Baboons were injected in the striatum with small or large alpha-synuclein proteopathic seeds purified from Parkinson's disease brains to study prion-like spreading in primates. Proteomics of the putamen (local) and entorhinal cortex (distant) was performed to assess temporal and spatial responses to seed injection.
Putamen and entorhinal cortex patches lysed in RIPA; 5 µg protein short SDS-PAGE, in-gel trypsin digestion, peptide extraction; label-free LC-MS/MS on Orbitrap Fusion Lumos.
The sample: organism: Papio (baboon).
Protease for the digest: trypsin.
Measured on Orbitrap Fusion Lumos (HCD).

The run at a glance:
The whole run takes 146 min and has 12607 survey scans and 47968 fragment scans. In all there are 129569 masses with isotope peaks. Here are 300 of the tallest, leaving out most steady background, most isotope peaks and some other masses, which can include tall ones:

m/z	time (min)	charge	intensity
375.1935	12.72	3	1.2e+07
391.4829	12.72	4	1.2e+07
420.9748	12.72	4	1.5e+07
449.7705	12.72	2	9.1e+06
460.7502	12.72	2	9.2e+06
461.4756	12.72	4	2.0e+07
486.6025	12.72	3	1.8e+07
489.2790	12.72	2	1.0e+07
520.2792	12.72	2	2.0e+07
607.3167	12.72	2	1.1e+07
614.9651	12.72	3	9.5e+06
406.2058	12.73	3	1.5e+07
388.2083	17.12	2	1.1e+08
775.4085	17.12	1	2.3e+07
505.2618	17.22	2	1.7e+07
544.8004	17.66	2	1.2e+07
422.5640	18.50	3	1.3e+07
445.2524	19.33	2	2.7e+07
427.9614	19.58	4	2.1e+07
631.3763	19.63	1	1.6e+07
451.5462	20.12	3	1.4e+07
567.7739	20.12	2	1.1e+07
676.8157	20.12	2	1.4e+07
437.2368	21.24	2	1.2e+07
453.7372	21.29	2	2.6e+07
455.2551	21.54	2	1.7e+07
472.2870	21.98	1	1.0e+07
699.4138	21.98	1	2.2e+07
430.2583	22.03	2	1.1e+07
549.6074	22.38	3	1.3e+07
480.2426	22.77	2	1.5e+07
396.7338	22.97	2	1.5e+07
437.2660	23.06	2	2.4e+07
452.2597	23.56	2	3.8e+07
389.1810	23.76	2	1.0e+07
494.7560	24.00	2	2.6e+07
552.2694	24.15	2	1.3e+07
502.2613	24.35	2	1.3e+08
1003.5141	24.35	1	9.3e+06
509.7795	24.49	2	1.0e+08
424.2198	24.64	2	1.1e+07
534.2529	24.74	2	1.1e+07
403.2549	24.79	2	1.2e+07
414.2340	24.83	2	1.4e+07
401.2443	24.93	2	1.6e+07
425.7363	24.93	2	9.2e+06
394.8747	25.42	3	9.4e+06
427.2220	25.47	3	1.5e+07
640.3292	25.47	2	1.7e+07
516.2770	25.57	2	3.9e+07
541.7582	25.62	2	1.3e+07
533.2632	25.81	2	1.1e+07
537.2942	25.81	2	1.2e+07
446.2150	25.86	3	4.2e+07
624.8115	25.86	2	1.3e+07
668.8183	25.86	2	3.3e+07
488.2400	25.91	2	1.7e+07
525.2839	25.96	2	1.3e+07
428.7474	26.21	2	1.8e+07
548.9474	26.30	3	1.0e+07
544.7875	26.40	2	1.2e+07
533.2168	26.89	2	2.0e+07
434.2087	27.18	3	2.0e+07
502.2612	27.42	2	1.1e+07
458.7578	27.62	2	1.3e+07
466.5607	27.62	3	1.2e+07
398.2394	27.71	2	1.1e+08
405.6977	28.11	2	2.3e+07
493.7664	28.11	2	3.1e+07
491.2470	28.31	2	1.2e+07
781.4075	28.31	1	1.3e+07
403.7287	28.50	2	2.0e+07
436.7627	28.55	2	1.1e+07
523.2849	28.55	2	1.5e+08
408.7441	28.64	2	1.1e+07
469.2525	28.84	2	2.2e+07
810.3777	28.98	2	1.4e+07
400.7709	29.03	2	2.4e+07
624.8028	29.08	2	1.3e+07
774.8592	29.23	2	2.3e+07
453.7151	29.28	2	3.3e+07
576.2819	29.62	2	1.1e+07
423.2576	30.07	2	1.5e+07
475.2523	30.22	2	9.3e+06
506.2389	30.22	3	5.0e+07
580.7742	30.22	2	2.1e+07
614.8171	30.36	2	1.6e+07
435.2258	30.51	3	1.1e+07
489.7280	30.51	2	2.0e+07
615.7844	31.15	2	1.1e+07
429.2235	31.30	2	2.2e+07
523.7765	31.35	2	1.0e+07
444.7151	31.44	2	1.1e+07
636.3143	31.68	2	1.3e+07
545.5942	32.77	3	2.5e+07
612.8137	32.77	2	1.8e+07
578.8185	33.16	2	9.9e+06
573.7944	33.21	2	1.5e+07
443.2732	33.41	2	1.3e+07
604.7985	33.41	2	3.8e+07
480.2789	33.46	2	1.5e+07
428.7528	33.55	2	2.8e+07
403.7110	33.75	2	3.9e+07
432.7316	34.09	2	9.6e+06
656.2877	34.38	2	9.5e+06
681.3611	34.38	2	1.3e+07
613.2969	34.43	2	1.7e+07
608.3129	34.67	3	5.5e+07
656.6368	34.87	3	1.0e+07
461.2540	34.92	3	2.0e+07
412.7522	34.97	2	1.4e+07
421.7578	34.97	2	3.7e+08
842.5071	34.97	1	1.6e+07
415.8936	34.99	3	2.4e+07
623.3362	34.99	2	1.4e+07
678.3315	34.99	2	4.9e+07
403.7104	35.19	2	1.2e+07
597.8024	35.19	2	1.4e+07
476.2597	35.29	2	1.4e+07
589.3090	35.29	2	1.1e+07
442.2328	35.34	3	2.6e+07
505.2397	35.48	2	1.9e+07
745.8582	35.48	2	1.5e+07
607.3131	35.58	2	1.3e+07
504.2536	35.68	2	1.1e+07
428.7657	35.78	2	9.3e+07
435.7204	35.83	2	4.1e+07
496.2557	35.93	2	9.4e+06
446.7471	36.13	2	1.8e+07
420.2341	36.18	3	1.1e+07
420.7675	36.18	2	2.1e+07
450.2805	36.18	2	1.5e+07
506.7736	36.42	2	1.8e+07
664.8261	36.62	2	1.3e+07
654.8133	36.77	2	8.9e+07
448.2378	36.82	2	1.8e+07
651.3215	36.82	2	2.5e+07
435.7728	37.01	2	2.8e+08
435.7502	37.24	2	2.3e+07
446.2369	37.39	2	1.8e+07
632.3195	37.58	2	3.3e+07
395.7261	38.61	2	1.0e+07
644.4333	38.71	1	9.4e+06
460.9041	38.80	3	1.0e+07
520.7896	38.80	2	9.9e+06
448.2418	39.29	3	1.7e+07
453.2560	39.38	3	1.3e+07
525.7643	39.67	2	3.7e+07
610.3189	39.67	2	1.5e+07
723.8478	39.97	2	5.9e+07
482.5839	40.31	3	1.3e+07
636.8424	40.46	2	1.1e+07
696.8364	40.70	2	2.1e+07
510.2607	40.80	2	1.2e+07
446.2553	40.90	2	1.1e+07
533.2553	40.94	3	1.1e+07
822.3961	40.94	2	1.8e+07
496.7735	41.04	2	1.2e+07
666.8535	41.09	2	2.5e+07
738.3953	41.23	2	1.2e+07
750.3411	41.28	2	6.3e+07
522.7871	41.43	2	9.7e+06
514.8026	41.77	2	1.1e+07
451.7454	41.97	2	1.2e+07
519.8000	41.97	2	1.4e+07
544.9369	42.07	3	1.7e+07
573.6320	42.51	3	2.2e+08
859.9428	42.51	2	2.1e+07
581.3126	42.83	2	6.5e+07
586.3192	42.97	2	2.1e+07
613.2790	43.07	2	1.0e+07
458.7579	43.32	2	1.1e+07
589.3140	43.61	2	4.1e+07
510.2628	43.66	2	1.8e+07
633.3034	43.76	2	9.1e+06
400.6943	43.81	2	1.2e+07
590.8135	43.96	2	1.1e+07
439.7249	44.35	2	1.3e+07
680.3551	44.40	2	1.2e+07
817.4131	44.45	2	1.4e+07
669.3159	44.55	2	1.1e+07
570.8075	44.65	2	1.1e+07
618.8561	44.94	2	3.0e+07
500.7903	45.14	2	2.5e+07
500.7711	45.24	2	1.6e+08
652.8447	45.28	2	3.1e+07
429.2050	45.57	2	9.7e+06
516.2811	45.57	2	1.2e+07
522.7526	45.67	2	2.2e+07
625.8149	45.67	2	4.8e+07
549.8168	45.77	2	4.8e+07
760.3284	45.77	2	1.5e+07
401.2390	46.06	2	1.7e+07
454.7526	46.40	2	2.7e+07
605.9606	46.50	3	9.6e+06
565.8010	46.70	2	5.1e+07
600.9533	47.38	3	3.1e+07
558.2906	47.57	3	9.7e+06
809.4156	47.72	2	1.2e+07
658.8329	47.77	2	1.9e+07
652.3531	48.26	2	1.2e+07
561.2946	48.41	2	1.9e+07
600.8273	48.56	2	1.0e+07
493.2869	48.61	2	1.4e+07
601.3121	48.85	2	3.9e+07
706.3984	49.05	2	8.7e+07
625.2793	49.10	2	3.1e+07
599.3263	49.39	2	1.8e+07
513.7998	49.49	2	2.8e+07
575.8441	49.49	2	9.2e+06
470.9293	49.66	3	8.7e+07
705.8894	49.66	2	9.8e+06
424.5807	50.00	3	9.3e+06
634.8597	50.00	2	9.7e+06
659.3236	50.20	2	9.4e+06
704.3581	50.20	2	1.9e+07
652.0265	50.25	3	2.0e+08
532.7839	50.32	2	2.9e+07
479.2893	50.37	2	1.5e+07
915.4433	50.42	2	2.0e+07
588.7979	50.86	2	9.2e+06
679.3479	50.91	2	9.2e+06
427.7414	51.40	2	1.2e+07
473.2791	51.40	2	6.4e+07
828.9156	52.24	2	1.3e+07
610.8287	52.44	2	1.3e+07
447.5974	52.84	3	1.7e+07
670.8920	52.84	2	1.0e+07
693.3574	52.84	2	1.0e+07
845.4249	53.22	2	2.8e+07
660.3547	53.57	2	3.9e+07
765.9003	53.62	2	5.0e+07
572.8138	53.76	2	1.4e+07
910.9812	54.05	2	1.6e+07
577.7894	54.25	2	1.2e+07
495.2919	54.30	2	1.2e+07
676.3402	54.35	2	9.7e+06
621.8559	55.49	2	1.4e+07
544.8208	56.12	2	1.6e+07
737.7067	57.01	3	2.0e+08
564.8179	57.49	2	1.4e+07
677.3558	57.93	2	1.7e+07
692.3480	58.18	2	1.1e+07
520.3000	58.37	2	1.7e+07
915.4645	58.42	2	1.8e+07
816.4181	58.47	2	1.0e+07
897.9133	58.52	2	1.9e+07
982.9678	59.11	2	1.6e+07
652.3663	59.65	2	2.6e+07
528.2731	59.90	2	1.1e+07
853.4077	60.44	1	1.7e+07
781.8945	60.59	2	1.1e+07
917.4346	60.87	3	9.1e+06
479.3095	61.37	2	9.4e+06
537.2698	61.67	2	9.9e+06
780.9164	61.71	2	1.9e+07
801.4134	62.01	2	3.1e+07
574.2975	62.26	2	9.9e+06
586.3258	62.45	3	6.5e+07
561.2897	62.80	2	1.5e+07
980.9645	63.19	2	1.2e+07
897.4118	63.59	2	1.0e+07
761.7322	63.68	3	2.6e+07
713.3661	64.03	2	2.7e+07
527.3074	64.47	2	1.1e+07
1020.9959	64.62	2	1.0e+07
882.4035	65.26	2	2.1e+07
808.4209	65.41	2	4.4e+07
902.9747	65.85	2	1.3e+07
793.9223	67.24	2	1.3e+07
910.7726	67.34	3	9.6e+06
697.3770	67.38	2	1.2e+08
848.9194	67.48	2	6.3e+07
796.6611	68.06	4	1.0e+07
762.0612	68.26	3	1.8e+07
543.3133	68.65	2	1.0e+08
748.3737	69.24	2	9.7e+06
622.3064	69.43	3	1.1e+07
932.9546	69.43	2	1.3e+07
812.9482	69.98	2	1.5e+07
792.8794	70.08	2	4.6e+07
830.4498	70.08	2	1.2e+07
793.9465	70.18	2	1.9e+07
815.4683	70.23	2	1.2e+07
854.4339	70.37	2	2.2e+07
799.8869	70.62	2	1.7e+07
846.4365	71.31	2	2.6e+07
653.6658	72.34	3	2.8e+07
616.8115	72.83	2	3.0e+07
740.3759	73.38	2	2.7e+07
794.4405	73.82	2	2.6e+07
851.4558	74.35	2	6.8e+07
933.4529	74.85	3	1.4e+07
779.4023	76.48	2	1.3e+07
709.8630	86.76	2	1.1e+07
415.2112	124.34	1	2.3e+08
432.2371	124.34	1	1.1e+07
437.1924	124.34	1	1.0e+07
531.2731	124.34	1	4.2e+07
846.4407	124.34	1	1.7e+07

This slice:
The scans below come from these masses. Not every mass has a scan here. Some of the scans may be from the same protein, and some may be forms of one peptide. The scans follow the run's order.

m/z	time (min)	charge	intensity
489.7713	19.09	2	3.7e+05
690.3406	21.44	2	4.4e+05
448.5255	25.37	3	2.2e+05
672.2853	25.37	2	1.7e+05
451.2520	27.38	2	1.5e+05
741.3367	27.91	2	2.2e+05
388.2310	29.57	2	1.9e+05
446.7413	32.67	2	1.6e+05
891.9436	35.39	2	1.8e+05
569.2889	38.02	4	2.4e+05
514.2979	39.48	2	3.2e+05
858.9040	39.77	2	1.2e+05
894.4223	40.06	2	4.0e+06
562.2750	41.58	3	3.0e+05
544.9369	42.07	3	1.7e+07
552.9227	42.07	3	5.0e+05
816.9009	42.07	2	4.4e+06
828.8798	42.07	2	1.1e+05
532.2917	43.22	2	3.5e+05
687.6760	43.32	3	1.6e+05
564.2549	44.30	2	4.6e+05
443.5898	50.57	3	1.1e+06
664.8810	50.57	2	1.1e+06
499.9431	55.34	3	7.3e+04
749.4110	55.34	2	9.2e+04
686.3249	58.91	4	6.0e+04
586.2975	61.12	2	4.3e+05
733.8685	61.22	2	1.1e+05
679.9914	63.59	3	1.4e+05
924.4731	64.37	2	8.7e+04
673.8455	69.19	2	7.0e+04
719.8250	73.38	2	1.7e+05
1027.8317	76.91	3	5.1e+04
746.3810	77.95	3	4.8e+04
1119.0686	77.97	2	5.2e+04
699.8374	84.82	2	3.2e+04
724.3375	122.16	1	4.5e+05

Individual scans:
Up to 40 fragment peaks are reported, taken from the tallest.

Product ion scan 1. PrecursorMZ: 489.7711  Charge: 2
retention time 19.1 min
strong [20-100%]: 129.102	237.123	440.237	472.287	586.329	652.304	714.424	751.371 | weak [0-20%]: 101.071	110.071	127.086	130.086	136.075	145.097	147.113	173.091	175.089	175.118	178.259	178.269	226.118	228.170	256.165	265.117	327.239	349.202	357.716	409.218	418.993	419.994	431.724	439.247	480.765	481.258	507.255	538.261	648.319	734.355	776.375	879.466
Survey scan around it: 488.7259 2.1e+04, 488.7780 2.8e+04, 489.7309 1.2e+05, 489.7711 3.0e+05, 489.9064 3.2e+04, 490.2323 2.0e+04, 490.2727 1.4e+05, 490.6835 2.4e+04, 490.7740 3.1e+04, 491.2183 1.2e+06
Annotation: 136.08 (immonium Y), 175.12 (y1), 228.17 (b2), 327.24 (b3), 409.22 (y3), 431.72 (y7-NH3++), 440.24 (y7++), 480.77 (precursor-H2O++), 481.26 (precursor-NH3++), 538.26 (y4), 652.30 (y5), 751.37 (y6), 879.47 (y7)
Assignment: VKVNEAYR
Estimated confidence: firm
Source protein: Brevican core protein (BCAN, A0A096NDK6, Papio anubis)

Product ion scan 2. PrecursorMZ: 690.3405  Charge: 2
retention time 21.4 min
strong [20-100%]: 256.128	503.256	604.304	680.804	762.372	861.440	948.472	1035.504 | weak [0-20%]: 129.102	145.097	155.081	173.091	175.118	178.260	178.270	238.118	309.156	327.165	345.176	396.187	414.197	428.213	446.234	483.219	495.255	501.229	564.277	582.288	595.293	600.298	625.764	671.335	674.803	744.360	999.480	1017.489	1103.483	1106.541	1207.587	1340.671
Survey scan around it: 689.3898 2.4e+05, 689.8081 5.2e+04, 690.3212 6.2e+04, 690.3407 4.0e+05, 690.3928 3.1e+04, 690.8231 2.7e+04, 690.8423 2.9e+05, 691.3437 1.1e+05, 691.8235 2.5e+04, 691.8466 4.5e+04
Annotation: 145.10 (a2), 155.08 (b2-H2O), 173.09 (b2), 175.12 (y1), 256.13 (b3-H2O), 327.17 (b4-H2O), 345.18 (b4), 414.20 (b5-H2O), 446.23 (y4), 501.23 (b6-H2O), 503.26 (y5), 595.29 (y13-H2O++), 600.30 (b7-H2O), 604.30 (y6), 671.34 (b8-H2O), 744.36 (y8-H2O), 762.37 (y8), 861.44 (y9), 948.47 (y10), 1017.49 (y11-H2O), 1035.50 (y11), 1106.54 (y12), 1207.59 (y13)
Assignment: ATTASSVASTGPSSR
Estimated confidence: firm
Source protein: Microtubule-associated protein (MAP4, A0A8I5N5A1, Papio anubis)

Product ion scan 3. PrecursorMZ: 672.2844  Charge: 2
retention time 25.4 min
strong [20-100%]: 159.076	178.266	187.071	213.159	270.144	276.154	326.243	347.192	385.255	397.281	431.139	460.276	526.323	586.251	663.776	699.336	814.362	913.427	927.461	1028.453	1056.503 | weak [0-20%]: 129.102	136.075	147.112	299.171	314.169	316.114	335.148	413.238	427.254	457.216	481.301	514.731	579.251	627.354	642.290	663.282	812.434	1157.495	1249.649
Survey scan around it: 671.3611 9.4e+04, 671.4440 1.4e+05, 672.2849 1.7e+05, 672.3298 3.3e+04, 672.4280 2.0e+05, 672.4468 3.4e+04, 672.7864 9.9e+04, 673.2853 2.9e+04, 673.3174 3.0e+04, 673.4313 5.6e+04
Annotation: 159.08 (a2), 187.07 (b2), 316.11 (b3), 335.15 (y2), 431.14 (b4), 457.22 (y7++), 514.73 (y8++), 579.25 (y9++), 586.25 (y4), 663.28 (precursor-H2O++), 663.78 (precursor-NH3++), 699.34 (y5), 814.36 (y6), 913.43 (y7), 1028.45 (y8), 1157.50 (y9)
Assignment: DAEDVDLNHC(+57.02)R
Estimated confidence: firm
Source protein: Protein phosphatase 1 regulatory subunit 7 (A0A096ND99, Papio anubis)

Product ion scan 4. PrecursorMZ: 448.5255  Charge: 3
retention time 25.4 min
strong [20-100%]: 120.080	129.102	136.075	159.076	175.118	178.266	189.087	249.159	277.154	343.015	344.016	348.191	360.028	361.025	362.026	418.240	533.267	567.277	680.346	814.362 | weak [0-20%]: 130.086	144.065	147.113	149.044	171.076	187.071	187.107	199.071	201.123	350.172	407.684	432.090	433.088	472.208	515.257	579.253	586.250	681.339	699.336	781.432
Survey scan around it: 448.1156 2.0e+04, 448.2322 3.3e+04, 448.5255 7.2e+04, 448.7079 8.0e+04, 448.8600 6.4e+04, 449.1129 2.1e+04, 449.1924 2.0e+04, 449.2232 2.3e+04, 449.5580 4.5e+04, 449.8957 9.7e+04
The same neutral mass as scan 3, at another charge and at about the same time. Recurring here: that scan's b2, y4, y5, y6 and y9++.
Annotation: 159.08 (a2), 175.12 (y1), 187.07 (b2), 350.17 (y5++), 407.68 (y6++), 472.21 (y3), 579.25 (y9++), 586.25 (y4), 699.34 (y5), 814.36 (y6)
Assignment: DAEDVDLNHC(+57.02)R
Estimated confidence: firm
Source protein: Protein phosphatase 1 regulatory subunit 7 (A0A096ND99, Papio anubis)

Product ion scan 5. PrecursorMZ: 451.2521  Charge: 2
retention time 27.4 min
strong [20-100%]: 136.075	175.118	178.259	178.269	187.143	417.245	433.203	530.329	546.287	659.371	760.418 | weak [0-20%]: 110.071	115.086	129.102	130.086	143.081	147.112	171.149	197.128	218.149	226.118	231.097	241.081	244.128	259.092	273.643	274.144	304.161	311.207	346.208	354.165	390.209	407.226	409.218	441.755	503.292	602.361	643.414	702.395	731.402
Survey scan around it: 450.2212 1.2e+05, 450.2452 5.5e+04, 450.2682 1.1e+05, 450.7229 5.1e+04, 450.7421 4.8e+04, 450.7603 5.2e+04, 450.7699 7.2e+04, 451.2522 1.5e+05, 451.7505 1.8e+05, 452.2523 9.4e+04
Annotation: 129.10 (y1-H2O), 130.09 (y1-NH3), 147.11 (y1), 218.15 (y2), 231.10 (a2), 241.08 (b2-H2O), 259.09 (b2), 346.21 (y3), 354.17 (b3-H2O), 417.25 (y4), 530.33 (y5), 643.41 (y6)
Assignment: EEILAQAK
Estimated confidence: firm
Source protein: Myosin-9 (MYH9, A0A2I3M0W4, Papio anubis)

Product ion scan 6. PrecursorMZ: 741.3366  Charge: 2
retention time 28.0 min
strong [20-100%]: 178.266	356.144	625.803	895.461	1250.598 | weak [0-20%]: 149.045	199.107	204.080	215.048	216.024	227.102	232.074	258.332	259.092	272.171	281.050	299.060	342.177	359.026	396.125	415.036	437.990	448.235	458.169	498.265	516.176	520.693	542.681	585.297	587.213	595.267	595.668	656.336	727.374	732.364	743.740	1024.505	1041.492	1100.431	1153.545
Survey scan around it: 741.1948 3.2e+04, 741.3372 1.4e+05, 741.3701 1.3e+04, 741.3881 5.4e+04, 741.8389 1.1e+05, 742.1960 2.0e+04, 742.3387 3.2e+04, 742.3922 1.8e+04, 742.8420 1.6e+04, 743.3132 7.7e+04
Annotation: 199.11 (internal PE-CO), 204.08 (a2), 227.10 (internal PE), 232.07 (b2), 259.09 (internal EE), 272.17 (y2), 356.14 (internal PEE), 448.24 (y9++), 458.17 (b4), 498.27 (y4), 516.18 (internal C(+57.02)PEE), 585.30 (y5), 587.21 (b5), 595.27 (internal PEEPAA), 625.80 (y12++), 656.34 (y6), 727.37 (y7), 895.46 (y9), 1024.51 (y10), 1153.55 (y11), 1250.60 (y12)
Assignment: AC(+57.02)PEEPAAASPEPR
Estimated confidence: firm
Source protein: Kelch repeat and BTB domain containing 11 (KBTBD11, A0A2I3MDD5, Papio anubis)

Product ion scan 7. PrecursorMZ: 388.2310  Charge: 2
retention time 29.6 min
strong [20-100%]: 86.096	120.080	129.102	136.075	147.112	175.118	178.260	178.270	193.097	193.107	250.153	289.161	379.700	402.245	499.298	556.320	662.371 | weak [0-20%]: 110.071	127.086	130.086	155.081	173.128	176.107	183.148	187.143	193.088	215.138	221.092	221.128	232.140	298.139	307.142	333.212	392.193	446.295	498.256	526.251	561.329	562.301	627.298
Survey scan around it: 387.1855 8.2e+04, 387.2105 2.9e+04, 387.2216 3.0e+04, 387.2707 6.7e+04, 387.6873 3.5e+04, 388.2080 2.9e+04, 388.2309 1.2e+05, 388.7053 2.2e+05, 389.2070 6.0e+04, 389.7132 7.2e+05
Annotation: 86.10 (immonium L/I), 129.10 (y1-H2O), 130.09 (y1-NH3), 147.11 (y1), 187.14 (a2), 215.14 (b2), 333.21 (y3), 446.30 (y4), 561.33 (y5), 662.37 (y6)
Assignment: LTDLSVK
Estimated confidence: firm
Source protein: Tyrosine-protein kinase (FYN, A0A2I3LE84, Papio anubis)
Probable second peptide in the scan: GYGPLGGR, charge 2, m/z 388.71; its peaks: 175.12 (y1), 221.09 (b2), 232.14 (y2), 289.16 (y3), 402.25 (y4), 499.30 (y5), 556.32 (y6)

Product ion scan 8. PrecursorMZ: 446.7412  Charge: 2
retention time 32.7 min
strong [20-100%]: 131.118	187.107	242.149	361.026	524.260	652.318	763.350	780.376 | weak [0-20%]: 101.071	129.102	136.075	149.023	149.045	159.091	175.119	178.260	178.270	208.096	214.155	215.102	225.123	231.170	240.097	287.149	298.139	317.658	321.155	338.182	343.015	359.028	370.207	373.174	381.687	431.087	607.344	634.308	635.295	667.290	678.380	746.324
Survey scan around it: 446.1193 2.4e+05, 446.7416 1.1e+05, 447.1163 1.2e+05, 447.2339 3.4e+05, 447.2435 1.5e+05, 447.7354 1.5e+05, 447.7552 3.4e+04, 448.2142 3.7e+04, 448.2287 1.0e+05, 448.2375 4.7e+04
Annotation: 129.10 (y1-H2O), 136.08 (immonium Y), 187.11 (a2), 215.10 (b2), 607.34 (y5), 678.38 (y6)
Assignment: DVAPYTVK
Estimated confidence: good
Source protein: Microtubule-associated protein (MAP4, A0A8I5N5A1, Papio anubis)

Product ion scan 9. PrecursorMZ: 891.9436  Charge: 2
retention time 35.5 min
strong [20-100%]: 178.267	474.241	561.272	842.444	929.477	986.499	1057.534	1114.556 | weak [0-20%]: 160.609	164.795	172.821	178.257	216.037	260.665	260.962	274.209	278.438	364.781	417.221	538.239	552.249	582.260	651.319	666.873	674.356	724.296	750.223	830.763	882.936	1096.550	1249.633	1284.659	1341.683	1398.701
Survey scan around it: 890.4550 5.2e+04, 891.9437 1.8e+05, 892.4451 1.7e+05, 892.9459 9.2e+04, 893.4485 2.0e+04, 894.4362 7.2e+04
Annotation: 417.22 (y4), 474.24 (y5), 538.24 (b9-H2O), 561.27 (y6), 651.32 (b10-H2O), 674.36 (y7), 842.44 (y9), 882.94 (precursor-H2O++), 929.48 (y10), 986.50 (y11), 1057.53 (y12), 1096.55 (y13-H2O), 1114.56 (y13), 1284.66 (y15), 1341.68 (y16), 1398.70 (y17)
Assignment: VGGGGGGGGLGAGSPALSGGQGR
Estimated confidence: firm
Source protein: Ras-related protein Rab-12 (RAB12, A0A8I5N5R4, Papio anubis)

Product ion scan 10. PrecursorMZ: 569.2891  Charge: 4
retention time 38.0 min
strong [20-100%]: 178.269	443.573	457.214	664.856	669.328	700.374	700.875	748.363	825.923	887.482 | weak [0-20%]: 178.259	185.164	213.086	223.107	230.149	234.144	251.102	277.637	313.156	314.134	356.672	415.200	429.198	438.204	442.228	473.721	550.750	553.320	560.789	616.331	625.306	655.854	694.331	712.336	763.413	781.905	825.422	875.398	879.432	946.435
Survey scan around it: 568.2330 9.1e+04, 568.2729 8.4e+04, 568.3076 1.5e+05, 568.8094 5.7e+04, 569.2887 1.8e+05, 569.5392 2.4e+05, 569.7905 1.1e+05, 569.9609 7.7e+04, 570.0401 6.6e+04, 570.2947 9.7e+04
Annotation: 213.09 (internal DP), 223.11 (internal SY-CO), 230.15 (internal TK), 234.14 (y2), 251.10 (internal SY), 277.64 (b5++), 313.16 (b6++), 314.13 (internal PDT), 356.67 (b7++), 429.20 (b8-H2O++), 438.20 (b8++), 442.23 (internal PDTK), 443.57 (y12+++), 457.21 (b4), 473.72 (b9++), 616.33 (y11++), 625.31 (b6), 655.85 (y12-H2O++), 664.86 (y12++), 694.33 (b13++), 700.37 (y13++), 700.88 (y13++ M+1), 712.34 (b7), 781.91 (y14++), 825.42 (y15++), 825.92 (y15++ M+1), 875.40 (b8), 887.48 (y8), 946.44 (b9)
Assignment: GRQDPASYAPDTKPSDLQLSK
Estimated confidence: good
Source protein: Modulator of VRAC current 1 (MLC1, A0A2I3LZ86, Papio anubis)

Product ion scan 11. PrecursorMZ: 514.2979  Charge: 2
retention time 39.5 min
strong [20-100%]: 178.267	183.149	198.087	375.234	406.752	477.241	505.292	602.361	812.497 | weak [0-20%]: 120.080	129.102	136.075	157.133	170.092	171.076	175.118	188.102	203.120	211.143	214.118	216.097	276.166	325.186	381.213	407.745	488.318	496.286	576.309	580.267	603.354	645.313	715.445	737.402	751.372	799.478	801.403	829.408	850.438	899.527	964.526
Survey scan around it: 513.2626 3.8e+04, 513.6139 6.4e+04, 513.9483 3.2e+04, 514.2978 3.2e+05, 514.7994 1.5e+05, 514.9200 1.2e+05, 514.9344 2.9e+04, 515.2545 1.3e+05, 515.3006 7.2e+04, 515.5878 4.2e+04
Annotation: 175.12 (y1), 183.15 (internal PI-CO), 188.10 (a2), 198.09 (b2-H2O), 211.14 (internal PI), 216.10 (b2), 276.17 (y2), 325.19 (internal PIN), 375.23 (y3), 406.75 (y7++), 488.32 (y4), 505.29 (precursor-H2O++), 602.36 (y5), 715.45 (y6), 812.50 (y7), 899.53 (y8)
Assignment: QSPINIVTR
Estimated confidence: firm
Source protein: Carbonic anhydrase (CA4, A0A096P503, Papio anubis)

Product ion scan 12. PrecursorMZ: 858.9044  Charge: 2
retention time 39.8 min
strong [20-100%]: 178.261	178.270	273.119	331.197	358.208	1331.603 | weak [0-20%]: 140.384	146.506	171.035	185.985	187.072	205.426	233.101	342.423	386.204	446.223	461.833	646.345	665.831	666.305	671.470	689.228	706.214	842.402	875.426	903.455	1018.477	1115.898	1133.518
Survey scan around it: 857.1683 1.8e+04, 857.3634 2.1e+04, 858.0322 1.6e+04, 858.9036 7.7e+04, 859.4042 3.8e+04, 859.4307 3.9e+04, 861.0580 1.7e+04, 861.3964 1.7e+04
Annotation: 273.12 (b4), 358.21 (a5), 386.20 (b5), 646.35 (y6), 666.31 (y12++), 903.46 (y8), 1018.48 (y9), 1133.52 (y10), 1331.60 (y12)
Assignment: TGGGIPTDDEQATGLER
Estimated confidence: good
Source protein: Cytochrome c oxidase subunit 5B, mitochondrial (A0A096NGT5, Papio anubis)

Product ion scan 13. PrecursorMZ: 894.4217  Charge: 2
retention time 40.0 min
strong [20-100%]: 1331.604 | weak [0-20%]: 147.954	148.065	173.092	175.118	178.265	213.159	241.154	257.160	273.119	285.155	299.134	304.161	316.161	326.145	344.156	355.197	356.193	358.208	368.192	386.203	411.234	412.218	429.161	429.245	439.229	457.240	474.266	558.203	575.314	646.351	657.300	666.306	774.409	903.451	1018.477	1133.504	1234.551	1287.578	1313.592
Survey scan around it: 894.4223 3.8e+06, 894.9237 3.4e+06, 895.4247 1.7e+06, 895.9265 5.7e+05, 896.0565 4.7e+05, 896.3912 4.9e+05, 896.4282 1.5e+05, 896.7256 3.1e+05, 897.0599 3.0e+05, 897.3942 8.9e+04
Compared with scan 12, this peptide measures about 71.03 Da heavier. Shared peaks include that scan's y6, y8, y9, y10, y12 and y12++. Moved by the same mass: that scan's b4 to 344.16 (b5 here), b5 to 457.24 (b6 here).
Annotation: 173.09 (b2), 175.12 (y1), 273.12 (internal TGGG), 285.16 (internal GGGI), 304.16 (y2), 316.16 (a5), 326.15 (b5-H2O), 344.16 (b5), 429.16 (internal PTDD), 429.25 (a6), 439.23 (b6-H2O), 457.24 (b6), 474.27 (y4), 558.20 (internal PTDDE), 575.31 (y5), 646.35 (y6), 657.30 (y12-H2O++), 666.31 (y12++), 774.41 (y7), 903.45 (y8), 1018.48 (y9), 1133.50 (y10), 1234.55 (y11), 1313.59 (y12-H2O), 1331.60 (y12)
Assignment: ATGGGIPTDDEQATGLER
Estimated confidence: firm
Source protein: Cytochrome c oxidase subunit 5B, mitochondrial (A0A096NGT5, Papio anubis)

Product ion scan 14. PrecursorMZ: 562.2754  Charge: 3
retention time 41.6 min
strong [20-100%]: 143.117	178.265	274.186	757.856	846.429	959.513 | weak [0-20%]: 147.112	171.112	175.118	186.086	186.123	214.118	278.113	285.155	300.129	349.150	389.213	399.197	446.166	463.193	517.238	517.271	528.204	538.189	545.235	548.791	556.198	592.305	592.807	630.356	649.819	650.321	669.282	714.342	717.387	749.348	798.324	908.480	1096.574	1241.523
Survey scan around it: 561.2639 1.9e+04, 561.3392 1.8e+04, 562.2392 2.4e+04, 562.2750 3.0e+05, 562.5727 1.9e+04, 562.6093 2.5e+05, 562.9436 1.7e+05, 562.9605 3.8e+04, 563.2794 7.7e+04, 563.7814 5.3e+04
Annotation: 143.12 (a2), 171.11 (b2), 175.12 (y1), 274.19 (y2), 389.21 (y3), 517.27 (y4), 548.79 (y9++), 592.31 (y10++), 592.81 (y10++ M+1), 630.36 (y5), 649.82 (y11++), 650.32 (y11++ M+1), 714.34 (y12++), 717.39 (y6), 749.35 (y13-NH3++), 757.86 (y13++), 846.43 (y7), 959.51 (y8), 1096.57 (y9)
Assignment: GISEDSHLESLQDVR
Estimated confidence: firm
Source protein: Microtubule-associated protein (MAP4, A0A8I5N5A1, Papio anubis)

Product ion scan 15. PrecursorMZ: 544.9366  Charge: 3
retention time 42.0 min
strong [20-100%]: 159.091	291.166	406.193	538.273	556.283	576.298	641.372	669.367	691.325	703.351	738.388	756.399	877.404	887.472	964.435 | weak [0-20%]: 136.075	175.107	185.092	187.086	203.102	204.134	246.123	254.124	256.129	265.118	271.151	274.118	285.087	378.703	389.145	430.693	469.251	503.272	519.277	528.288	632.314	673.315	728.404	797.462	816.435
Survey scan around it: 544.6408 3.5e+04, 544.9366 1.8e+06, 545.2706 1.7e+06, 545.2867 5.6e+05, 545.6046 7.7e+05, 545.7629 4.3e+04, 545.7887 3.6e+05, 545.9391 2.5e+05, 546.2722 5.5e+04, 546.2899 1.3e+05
Annotation: 159.09 (immonium W), 204.13 (y2), 246.12 (internal SW-CO), 254.12 (b2-NH3), 271.15 (b2), 274.12 (internal SW), 291.17 (y3), 378.70 (b7++), 389.15 (internal SWD), 406.19 (y4), 430.69 (y8-NH3++), 469.25 (b4), 519.28 (y5), 528.29 (a5), 538.27 (b5-H2O), 556.28 (b5), 576.30 (y6), 641.37 (a6), 669.37 (b6), 673.32 (y7-H2O), 691.33 (y7), 728.40 (a7), 738.39 (b7-H2O), 756.40 (b7), 877.40 (y8), 964.44 (y9)
Assignment: NRPTSISWDGLDSGK
Estimated confidence: firm
Source protein: Phosphatidylethanolamine-binding protein 1 (PEBP1, A0A2I3LVY0, Papio anubis)

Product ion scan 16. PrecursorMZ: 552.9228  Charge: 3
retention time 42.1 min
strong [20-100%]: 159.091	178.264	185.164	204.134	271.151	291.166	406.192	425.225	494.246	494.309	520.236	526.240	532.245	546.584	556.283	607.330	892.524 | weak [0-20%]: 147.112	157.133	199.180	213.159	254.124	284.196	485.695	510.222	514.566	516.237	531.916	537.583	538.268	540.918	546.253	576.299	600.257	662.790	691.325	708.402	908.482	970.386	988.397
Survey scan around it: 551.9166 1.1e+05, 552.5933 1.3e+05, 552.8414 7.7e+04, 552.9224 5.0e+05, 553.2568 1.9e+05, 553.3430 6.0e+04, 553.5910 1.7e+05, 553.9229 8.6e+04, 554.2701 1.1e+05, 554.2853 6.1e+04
Relative to scan 15, the neutral mass is about 23.96 Da heavier. The peaks in common include that scan's b2, b5, y2, y3, y4 and y6. Moved by the same mass: scan 15's y9 to 988.40.
Annotation: 147.11 (y1), 159.09 (immonium W), 204.13 (y2), 254.12 (b2-NH3), 271.15 (b2), 291.17 (y3), 406.19 (y4), 485.70 (y9-H2O++), 538.27 (b5-H2O), 556.28 (b5), 576.30 (y6), 970.39 (y9-H2O), 988.40 (y9)
Assignment: NRPTSISWDGLDSGK plus an aluminium ion in place of three protons (+23.958 Da), site not determined
Estimated confidence: good
Source protein: Phosphatidylethanolamine-binding protein 1 (PEBP1, A0A2I3LVY0, Papio anubis)

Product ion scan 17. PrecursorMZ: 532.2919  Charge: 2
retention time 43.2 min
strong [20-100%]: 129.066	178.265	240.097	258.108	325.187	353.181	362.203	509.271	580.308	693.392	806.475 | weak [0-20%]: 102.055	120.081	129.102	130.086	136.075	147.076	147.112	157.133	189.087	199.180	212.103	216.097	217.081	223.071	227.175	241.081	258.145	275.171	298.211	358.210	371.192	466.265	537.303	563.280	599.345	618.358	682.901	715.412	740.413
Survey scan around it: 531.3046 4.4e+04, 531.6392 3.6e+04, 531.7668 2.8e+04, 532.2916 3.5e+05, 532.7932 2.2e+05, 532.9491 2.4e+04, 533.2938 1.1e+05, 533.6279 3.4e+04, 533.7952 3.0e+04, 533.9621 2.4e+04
Annotation: 102.06 (a1), 120.08 (immonium F), 129.10 (y1-H2O), 130.09 (y1-NH3), 147.11 (y1), 199.18 (internal IL-CO), 216.10 (internal SQ), 227.18 (internal IL), 240.10 (b2-H2O), 241.08 (b2-NH3), 258.11 (b2), 258.15 (y2-NH3), 275.17 (y2), 298.21 (internal ILA), 353.18 (b3-H2O), 362.20 (y3), 371.19 (b3), 466.27 (b4-H2O), 509.27 (y4), 537.30 (b5-H2O), 563.28 (y5-NH3), 580.31 (y5), 693.39 (y6), 806.48 (y7)
Assignment: EQILAFSQK
Estimated confidence: firm
Source protein: Carbonic anhydrase (CA4, A0A096P503, Papio anubis)

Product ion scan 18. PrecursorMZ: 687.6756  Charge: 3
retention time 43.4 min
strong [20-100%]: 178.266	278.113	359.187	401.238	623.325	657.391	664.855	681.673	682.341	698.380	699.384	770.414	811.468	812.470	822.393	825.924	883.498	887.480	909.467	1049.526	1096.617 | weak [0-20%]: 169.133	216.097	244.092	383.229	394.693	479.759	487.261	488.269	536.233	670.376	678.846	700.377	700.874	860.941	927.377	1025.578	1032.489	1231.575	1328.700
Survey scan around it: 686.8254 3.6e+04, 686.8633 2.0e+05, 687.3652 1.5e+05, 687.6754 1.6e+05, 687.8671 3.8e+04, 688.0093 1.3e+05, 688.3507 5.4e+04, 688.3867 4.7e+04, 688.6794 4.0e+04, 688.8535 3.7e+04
Relative to scan 10, the neutral mass is about 213.12 Da lighter. Shared peaks include that scan's y8, y12++ and y13++. Shifted by that mass: that scan's b4 to 244.09 (b2 here).
Annotation: 216.10 (a2), 244.09 (b2), 664.86 (y12++), 681.67 (precursor-H2O+++), 700.38 (y13++), 700.87 (y13++ M+1), 860.94 (y16++), 887.48 (y8), 909.47 (y17++), 927.38 (b9-H2O), 1328.70 (y12)
Assignment: QDPASYAPDTKPSDLQLSK
Estimated confidence: good
Source protein: Modulator of VRAC current 1 (MLC1, A0A2I3LZ86, Papio anubis)

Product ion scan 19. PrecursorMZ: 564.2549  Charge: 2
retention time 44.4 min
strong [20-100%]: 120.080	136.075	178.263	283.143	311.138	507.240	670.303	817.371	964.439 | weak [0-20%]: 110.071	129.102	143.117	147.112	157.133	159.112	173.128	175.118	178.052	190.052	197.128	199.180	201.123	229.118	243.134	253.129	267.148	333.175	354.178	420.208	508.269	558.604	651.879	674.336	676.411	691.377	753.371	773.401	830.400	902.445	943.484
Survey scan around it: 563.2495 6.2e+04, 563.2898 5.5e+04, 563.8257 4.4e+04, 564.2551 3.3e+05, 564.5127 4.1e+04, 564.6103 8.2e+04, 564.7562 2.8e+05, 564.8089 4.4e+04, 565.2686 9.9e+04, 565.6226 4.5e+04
Annotation: 120.08 (immonium F), 129.10 (y1-H2O), 136.08 (immonium Y), 147.11 (y1), 283.14 (a2), 311.14 (b2), 333.18 (y3), 420.21 (y4), 507.24 (y5), 670.30 (y6), 817.37 (y7), 964.44 (y8)
Assignment: YFFYSSGEK
Estimated confidence: firm
Source protein: [tau protein] kinase (GSK3A, A0A096N746, Papio anubis)

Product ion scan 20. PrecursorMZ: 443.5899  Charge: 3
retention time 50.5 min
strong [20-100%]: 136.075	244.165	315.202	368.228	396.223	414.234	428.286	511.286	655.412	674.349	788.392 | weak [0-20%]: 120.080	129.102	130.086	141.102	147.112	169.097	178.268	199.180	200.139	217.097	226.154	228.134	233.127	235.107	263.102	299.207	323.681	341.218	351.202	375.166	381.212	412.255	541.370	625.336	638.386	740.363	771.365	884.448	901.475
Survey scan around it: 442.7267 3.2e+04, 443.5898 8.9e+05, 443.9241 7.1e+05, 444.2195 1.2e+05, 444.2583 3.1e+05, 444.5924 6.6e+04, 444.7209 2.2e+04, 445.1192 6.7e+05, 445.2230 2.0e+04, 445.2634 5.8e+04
Annotation: 129.10 (y1-H2O), 130.09 (y1-NH3), 136.08 (immonium Y), 141.10 (b3-H2O++), 147.11 (y1), 169.10 (b2-NH3), 200.14 (internal NI-CO), 226.15 (y2-H2O), 228.13 (internal NI), 244.17 (y2), 299.21 (b3), 315.20 (y3), 341.22 (internal NIL), 375.17 (internal PYN), 396.22 (b4-H2O), 412.26 (internal NILA), 414.23 (b4), 428.29 (y4), 511.29 (b5), 541.37 (y5), 638.39 (y6-NH3), 655.41 (y6), 674.35 (b6), 771.37 (b7-NH3), 788.39 (b7), 884.45 (b8-NH3), 901.48 (b8)
Assignment: KGLDPYNILAPK
Estimated confidence: firm
Source protein: Cytochrome c oxidase subunit 5B, mitochondrial (A0A096NGT5, Papio anubis)

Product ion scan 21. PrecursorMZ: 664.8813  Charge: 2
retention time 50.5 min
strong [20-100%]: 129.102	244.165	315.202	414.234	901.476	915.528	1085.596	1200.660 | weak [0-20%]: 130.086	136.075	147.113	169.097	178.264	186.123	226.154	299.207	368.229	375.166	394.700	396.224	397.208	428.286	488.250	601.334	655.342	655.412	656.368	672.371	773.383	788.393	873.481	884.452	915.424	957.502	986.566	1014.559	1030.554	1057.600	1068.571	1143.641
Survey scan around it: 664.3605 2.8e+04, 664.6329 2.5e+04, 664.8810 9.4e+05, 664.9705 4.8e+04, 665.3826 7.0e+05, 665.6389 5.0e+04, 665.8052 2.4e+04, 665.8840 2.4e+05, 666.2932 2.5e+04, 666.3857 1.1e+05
The same neutral mass as scan 20, in a different charge state and at about the same time. Recurring here: scan 20's b4, b7, b8, y1, y2, y3, y4 and y6.
Annotation: 129.10 (y1-H2O), 130.09 (y1-NH3), 136.08 (immonium Y), 147.11 (y1), 169.10 (b2-NH3), 186.12 (b2), 226.15 (y2-H2O), 244.17 (y2), 299.21 (b3), 315.20 (y3), 375.17 (internal PYN), 394.70 (b7++), 396.22 (b4-H2O), 397.21 (b4-NH3), 414.23 (b4), 428.29 (y4), 488.25 (internal PYNI), 601.33 (internal PYNIL), 655.41 (y6), 656.37 (precursor-NH3++), 672.37 (internal PYNILA), 788.39 (b7), 873.48 (a8), 884.45 (b8-NH3), 901.48 (b8), 915.53 (y8), 986.57 (a9), 1014.56 (b9), 1030.55 (y9), 1057.60 (a10), 1068.57 (b10-NH3), 1085.60 (b10), 1143.64 (y10), 1200.66 (y11)
Assignment: KGLDPYNILAPK
Estimated confidence: firm
Source protein: Cytochrome c oxidase subunit 5B, mitochondrial (A0A096NGT5, Papio anubis)

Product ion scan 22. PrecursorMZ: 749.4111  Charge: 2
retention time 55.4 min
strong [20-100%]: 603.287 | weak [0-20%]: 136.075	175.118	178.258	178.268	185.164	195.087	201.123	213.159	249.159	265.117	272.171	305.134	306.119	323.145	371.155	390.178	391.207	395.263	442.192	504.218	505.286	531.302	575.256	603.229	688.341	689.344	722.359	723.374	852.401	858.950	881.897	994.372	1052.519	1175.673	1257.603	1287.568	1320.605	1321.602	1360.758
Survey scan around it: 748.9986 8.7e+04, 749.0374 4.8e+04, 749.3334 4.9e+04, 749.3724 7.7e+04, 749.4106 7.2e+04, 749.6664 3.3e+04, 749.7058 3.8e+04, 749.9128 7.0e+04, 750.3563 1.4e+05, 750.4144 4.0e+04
Annotation: 136.08 (immonium Y), 175.12 (y1), 195.09 (b2), 305.13 (b3-H2O), 306.12 (b3-NH3), 323.15 (b3), 531.30 (y9-NH3++), 1175.67 (y10), 1360.76 (y12)
Assignment: HGQPIYNISSLLR
Estimated confidence: good
Source protein: RAD21 cohesin complex component like 1 (RAD21L1, A0A096NV48, Papio anubis)
Probable second peptide in the scan: YEGSGEDGGAAAQSLYIANHAY, charge 3, m/z 748.66; its peaks: 390.18 (y3), 504.22 (y4), 575.26 (y5), 688.34 (y6), 994.37 (b11)

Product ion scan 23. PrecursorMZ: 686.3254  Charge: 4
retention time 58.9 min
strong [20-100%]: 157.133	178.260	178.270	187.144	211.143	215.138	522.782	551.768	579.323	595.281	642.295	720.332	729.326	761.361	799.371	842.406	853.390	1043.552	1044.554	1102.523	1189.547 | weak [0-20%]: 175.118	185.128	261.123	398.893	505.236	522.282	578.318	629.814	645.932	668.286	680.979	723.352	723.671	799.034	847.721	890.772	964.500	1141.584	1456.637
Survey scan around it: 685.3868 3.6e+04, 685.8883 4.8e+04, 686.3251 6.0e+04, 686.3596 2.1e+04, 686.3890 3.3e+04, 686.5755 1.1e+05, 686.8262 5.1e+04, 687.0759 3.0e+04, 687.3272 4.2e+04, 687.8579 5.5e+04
Annotation: 157.13 (a2), 175.12 (y1), 185.13 (b2), 261.12 (internal PY), 505.24 (y5), 551.77 (y10++), 595.28 (y11++), 642.30 (y6), 720.33 (y13++), 729.33 (y7), 799.03 (y21+++), 799.37 (b21+++), 842.41 (y8), 853.39 (y22+++), 1102.52 (y10), 1189.55 (y11)
Assignment: AIYDIDRPDMISYSPYISHSAGDR
Estimated confidence: good
Source protein: Actin binding LIM protein family member 2 (ABLIM2, A0A2I3M5U4, Papio anubis)

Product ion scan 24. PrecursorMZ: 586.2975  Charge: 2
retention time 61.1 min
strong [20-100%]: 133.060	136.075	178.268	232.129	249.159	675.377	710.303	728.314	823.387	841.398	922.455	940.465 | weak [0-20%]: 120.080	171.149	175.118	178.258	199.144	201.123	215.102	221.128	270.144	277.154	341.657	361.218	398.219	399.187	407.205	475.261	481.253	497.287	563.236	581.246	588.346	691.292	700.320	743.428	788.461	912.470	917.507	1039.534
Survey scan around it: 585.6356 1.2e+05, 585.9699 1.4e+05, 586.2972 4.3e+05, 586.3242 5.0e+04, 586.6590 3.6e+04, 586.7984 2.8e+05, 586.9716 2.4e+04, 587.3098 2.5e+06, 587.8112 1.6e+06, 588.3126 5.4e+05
Annotation: 120.08 (immonium F), 133.06 (y1), 171.15 (internal VV-CO), 199.14 (internal VV), 215.10 (y2-NH3), 232.13 (y2), 398.22 (internal HFL), 497.29 (internal HFLV), 563.24 (b4-H2O), 581.25 (b4), 700.32 (a5), 710.30 (b5-H2O), 728.31 (b5), 823.39 (b6-H2O), 841.40 (b6), 912.47 (a7), 922.46 (b7-H2O), 940.47 (b7), 1039.53 (b8)
Assignment: EWQHFLVVN
Estimated confidence: firm
Source protein: Phosphatidylethanolamine-binding protein 1 (PEBP1, A0A2I3LVY0, Papio anubis)

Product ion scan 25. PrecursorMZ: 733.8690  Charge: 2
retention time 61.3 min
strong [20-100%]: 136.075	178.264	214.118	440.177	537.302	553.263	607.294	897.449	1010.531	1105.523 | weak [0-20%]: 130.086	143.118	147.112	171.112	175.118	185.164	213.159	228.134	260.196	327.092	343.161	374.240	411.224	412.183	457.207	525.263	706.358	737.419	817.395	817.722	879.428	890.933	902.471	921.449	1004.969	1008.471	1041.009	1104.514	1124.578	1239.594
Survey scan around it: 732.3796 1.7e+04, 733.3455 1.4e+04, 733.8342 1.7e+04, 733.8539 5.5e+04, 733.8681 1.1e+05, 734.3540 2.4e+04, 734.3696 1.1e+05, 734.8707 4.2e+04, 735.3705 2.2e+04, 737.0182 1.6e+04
Annotation: 130.09 (y1-NH3), 136.08 (immonium Y), 143.12 (internal GL-CO), 147.11 (y1), 171.11 (internal GL), 228.13 (b3), 260.20 (y2), 343.16 (b4), 374.24 (y3), 440.18 (b5-NH3), 457.21 (b5), 537.30 (y4), 553.26 (b6-NH3), 737.42 (y6), 897.45 (y7), 1010.53 (y8), 1124.58 (y9), 1239.59 (y10)
Assignment: GGLDNIC(+57.02)SIYNLK
Estimated confidence: firm
Source protein: G protein subunit beta 1 (GNB1, A0A096N6G8, Papio anubis)

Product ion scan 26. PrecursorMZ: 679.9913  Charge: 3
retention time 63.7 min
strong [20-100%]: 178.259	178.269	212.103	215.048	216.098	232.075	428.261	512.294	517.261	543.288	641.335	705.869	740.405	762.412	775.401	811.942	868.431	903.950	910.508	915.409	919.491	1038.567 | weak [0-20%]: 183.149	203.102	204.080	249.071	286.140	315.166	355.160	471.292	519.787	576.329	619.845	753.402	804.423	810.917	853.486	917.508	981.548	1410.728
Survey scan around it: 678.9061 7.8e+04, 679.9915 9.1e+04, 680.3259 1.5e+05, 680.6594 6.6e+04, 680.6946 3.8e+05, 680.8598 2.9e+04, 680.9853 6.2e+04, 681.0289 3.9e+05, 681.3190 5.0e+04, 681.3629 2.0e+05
Annotation: 204.08 (a2), 232.08 (b2), 428.26 (y4), 775.40 (y14++), 810.92 (y15++), 868.43 (y16++), 903.95 (y17++)
Assignment: AC(+57.02)ADATLSQITNNIDPVGR with a sodium ion in place of a proton (+21.982 Da) (unlocalised)
Estimated confidence: tentative
Source protein: G protein subunit beta 1 (GNB1, A0A096N6G8, Papio anubis), if the peptide is right

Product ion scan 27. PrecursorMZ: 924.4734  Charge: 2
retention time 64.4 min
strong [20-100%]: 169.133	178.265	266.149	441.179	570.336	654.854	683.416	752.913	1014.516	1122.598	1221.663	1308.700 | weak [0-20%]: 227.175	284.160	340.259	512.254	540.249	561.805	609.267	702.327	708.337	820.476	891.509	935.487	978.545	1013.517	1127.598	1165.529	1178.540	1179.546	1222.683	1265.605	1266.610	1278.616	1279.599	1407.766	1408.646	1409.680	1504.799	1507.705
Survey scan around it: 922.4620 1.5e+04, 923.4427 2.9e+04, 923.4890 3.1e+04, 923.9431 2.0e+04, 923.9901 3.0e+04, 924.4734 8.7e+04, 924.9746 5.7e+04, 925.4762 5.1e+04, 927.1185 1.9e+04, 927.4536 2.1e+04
Annotation: 266.15 (internal PVS-H2O), 284.16 (internal PVS), 441.18 (b4), 512.25 (a5), 540.25 (b5), 561.81 (y11++), 570.34 (y5), 609.27 (b6-H2O), 654.85 (y13++), 683.42 (y6), 708.34 (b7-H2O), 752.91 (y15++), 820.48 (y7), 891.51 (y8), 978.55 (y9), 1122.60 (y11), 1165.53 (b12), 1221.66 (y12), 1278.62 (b13), 1308.70 (y13), 1407.77 (y14)
Assignment: C(+39.99)SLPVSVGSSAHLPQGLR
Estimated confidence: fair
Source protein: Actin binding LIM protein family member 2 (ABLIM2, A0A2I3M5U4, Papio anubis), if the peptide is right

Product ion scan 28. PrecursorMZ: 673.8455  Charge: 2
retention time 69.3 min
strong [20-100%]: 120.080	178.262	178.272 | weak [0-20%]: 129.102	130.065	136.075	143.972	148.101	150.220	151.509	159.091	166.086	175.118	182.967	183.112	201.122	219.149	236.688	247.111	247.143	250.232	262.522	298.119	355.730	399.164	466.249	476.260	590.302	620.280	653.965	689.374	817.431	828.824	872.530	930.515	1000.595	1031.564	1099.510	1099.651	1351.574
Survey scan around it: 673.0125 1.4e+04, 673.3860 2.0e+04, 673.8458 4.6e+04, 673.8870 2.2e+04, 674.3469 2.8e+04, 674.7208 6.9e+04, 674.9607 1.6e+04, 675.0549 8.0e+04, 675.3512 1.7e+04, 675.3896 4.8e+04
Annotation: 120.08 (immonium F), 159.09 (immonium W), 175.12 (y1), 298.12 (b2-H2O), 399.16 (b3-H2O), 476.26 (y4), 590.30 (y5), 689.37 (y6), 817.43 (y7), 930.52 (y8), 1031.56 (y9)
Assignment: EWTLQVNPFGR
Estimated confidence: firm
Source protein: Family with sequence similarity 185 member A (FAM185A, A0A096MZL5, Papio anubis)

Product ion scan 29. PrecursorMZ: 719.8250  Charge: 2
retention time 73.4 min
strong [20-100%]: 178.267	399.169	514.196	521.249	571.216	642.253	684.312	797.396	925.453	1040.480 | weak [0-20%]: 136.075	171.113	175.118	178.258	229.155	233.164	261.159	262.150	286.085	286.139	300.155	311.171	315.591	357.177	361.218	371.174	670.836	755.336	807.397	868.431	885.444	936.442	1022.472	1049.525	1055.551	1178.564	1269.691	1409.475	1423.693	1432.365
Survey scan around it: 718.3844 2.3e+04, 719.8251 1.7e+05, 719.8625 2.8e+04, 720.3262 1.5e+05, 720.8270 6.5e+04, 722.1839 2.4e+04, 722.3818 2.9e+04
Annotation: 136.08 (immonium Y), 175.12 (y1), 262.15 (y2), 286.09 (b3), 286.14 (internal LDG), 300.16 (internal ALD), 357.18 (internal ALDG), 361.22 (y3), 371.17 (a4), 399.17 (b4), 514.20 (b5), 521.25 (y4), 571.22 (b6), 642.25 (b7), 684.31 (y5), 755.34 (b8), 797.40 (y6), 868.43 (y7), 925.45 (y8), 1022.47 (y9-H2O), 1040.48 (y9)
Assignment: C(+39.99)AALDGAIYC(+57.02)VSR
Estimated confidence: fair
Source protein: Kelch repeat and BTB domain containing 11 (KBTBD11, A0A2I3MDD5, Papio anubis), if the peptide is right

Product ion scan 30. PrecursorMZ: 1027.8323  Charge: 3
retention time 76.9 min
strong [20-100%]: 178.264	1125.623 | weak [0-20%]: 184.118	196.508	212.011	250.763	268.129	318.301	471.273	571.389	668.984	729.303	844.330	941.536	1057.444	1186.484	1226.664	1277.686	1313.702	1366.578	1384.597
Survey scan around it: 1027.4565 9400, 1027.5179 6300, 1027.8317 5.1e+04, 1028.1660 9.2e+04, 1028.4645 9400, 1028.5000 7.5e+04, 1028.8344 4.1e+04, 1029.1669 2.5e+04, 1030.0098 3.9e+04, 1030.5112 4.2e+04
Annotation: 471.27 (y9++), 571.39 (y5), 729.30 (b7), 844.33 (b8), 941.54 (y9), 1057.44 (b11), 1125.62 (y11), 1186.48 (b12), 1226.66 (y12), 1313.70 (y13), 1366.58 (b14-H2O)
Assignment: DPSSNDIN(+0.98)GGVEPTPSTVSTPSPSADLLGLR
Estimated confidence: good
Source protein: AP-2 complex subunit alpha (AP2A1, A0A2I3LTA7, Papio anubis)

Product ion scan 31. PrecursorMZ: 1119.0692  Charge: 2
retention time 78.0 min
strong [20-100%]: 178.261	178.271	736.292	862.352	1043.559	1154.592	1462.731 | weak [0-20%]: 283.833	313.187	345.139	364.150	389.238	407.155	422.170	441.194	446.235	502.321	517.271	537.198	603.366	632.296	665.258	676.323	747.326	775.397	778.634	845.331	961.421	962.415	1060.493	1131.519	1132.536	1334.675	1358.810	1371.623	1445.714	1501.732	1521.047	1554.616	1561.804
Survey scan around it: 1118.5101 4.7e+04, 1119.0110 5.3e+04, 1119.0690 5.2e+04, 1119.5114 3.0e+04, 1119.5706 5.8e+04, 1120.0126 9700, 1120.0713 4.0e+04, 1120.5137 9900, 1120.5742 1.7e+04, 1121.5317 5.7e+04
Annotation: 313.19 (b3), 345.14 (internal QTD), 364.15 (internal TDF), 389.24 (y3), 441.19 (internal PDLD), 502.32 (y4), 603.37 (y5), 676.32 (b6), 775.40 (b7), 1043.56 (y9), 1154.59 (y10-NH3), 1334.68 (y11), 1445.71 (y12-NH3), 1462.73 (y12), 1501.73 (b13-H2O), 1561.80 (y13)
Assignment: AIQTDFVQYQPDLDTILEK
Estimated confidence: good
Source protein: RAD21 cohesin complex component like 1 (RAD21L1, A0A096NV48, Papio anubis)

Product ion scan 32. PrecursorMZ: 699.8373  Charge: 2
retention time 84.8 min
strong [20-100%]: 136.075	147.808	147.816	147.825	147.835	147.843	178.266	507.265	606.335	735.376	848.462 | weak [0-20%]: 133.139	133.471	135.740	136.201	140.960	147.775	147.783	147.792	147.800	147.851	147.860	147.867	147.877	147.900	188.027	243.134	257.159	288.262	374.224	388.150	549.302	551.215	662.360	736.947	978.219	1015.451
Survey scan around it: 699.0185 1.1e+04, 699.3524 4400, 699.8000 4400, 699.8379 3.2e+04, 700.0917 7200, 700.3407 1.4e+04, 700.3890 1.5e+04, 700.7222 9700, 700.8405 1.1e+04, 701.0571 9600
Annotation: 136.08 (immonium Y), 388.15 (b3), 507.27 (y4), 551.22 (b4), 606.34 (y5), 735.38 (y6), 848.46 (y7)
Assignment: (-17.03)-QFEYIEVGQFR
Estimated confidence: firm
Source protein: Huntingtin (HTT, A0A096ML42, Papio anubis)

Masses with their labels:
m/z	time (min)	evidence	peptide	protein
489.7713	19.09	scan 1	VKVNEAYR	BCAN
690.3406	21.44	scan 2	ATTASSVASTGPSSR	MAP4
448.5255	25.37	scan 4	DAEDVDLNHC(+57.02)R	Protein phosphatase 1 regulatory subunit 7 (A0A096ND99)
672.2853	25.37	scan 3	DAEDVDLNHC(+57.02)R	Protein phosphatase 1 regulatory subunit 7 (A0A096ND99)
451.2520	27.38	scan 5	EEILAQAK	MYH9
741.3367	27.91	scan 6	AC(+57.02)PEEPAAASPEPR	KBTBD11
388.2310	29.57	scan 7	LTDLSVK	FYN
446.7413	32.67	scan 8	DVAPYTVK	MAP4
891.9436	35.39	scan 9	VGGGGGGGGLGAGSPALSGGQGR	RAB12
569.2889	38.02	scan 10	GRQDPASYAPDTKPSDLQLSK	MLC1
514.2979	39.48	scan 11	QSPINIVTR	CA4
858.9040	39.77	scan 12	TGGGIPTDDEQATGLER	Cytochrome c oxidase subunit 5B, mitochondrial (A0A096NGT5)
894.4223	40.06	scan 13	ATGGGIPTDDEQATGLER	Cytochrome c oxidase subunit 5B, mitochondrial (A0A096NGT5)
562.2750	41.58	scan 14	GISEDSHLESLQDVR	MAP4
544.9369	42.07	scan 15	NRPTSISWDGLDSGK	PEBP1
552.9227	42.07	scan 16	NRPTSISWDGLDSGK plus an aluminium ion in place of three protons (+23.958 Da), site not determined	PEBP1
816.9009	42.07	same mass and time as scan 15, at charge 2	NRPTSISWDGLDSGK	PEBP1
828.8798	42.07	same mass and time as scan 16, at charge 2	NRPTSISWDGLDSGK and an aluminium ion in place of three protons (+23.958 Da), position not fixed by the fragments	PEBP1
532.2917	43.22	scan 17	EQILAFSQK	CA4
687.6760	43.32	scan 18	QDPASYAPDTKPSDLQLSK	MLC1
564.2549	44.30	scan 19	YFFYSSGEK	GSK3A
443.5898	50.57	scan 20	KGLDPYNILAPK	Cytochrome c oxidase subunit 5B, mitochondrial (A0A096NGT5)
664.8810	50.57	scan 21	KGLDPYNILAPK	Cytochrome c oxidase subunit 5B, mitochondrial (A0A096NGT5)
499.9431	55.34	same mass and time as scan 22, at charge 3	HGQPIYNISSLLR	RAD21L1
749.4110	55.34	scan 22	HGQPIYNISSLLR	RAD21L1
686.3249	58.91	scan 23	AIYDIDRPDMISYSPYISHSAGDR	ABLIM2
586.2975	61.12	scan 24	EWQHFLVVN	PEBP1
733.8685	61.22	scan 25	GGLDNIC(+57.02)SIYNLK	GNB1
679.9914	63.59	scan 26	AC(+57.02)ADATLSQITNNIDPVGR plus a sodium ion in place of a proton (+21.982 Da), site not determined (only a guess)	GNB1, if the peptide is right
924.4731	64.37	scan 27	C(+39.99)SLPVSVGSSAHLPQGLR (uncertain)	ABLIM2, if the peptide is right
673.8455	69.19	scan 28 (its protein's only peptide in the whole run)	EWTLQVNPFGR	FAM185A (rests on one peptide)
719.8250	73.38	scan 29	C(+39.99)AALDGAIYC(+57.02)VSR (uncertain)	KBTBD11, if the peptide is right
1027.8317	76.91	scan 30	DPSSNDIN(+0.98)GGVEPTPSTVSTPSPSADLLGLR	AP2A1
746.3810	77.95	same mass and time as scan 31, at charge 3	AIQTDFVQYQPDLDTILEK	RAD21L1
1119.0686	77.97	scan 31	AIQTDFVQYQPDLDTILEK	RAD21L1
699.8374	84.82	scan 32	(-17.03)-QFEYIEVGQFR	HTT
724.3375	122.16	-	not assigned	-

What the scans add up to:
- Scans 2, 8 and 14: 3 peptides of Microtubule-associated protein (MAP4, A0A8I5N5A1, Papio anubis). These scans cover residues 463-470, 572-586 and 1927-1941 of its 2290 residues.
- Scans 10 and 18: 2 peptides of Modulator of VRAC current 1 (MLC1, A0A2I3LZ86, Papio anubis). These scans cover residues 21-41 of its 352 residues.
- Scans 11 and 17: 2 peptides of Carbonic anhydrase (CA4, A0A096P503, Papio anubis). These scans cover residues 156-164 and 352-360 of its 417 residues.
- Scans 12, 13, 20 and 21: 3 peptides of Cytochrome c oxidase subunit 5B, mitochondrial (A0A096NGT5, Papio anubis). These scans cover residues 32-49 and 57-68 of its 129 residues.
- Scans 15, 16 and 24: 2 peptides of Phosphatidylethanolamine-binding protein 1 (PEBP1, A0A2I3LVY0, Papio anubis). These scans cover residues 48-62 and 83-91 of its 187 residues.
- Scans 22 and 31: 2 peptides of RAD21 cohesin complex component like 1 (RAD21L1, A0A096NV48, Papio anubis). These scans cover residues 313-331 and 450-462 of its 494 residues.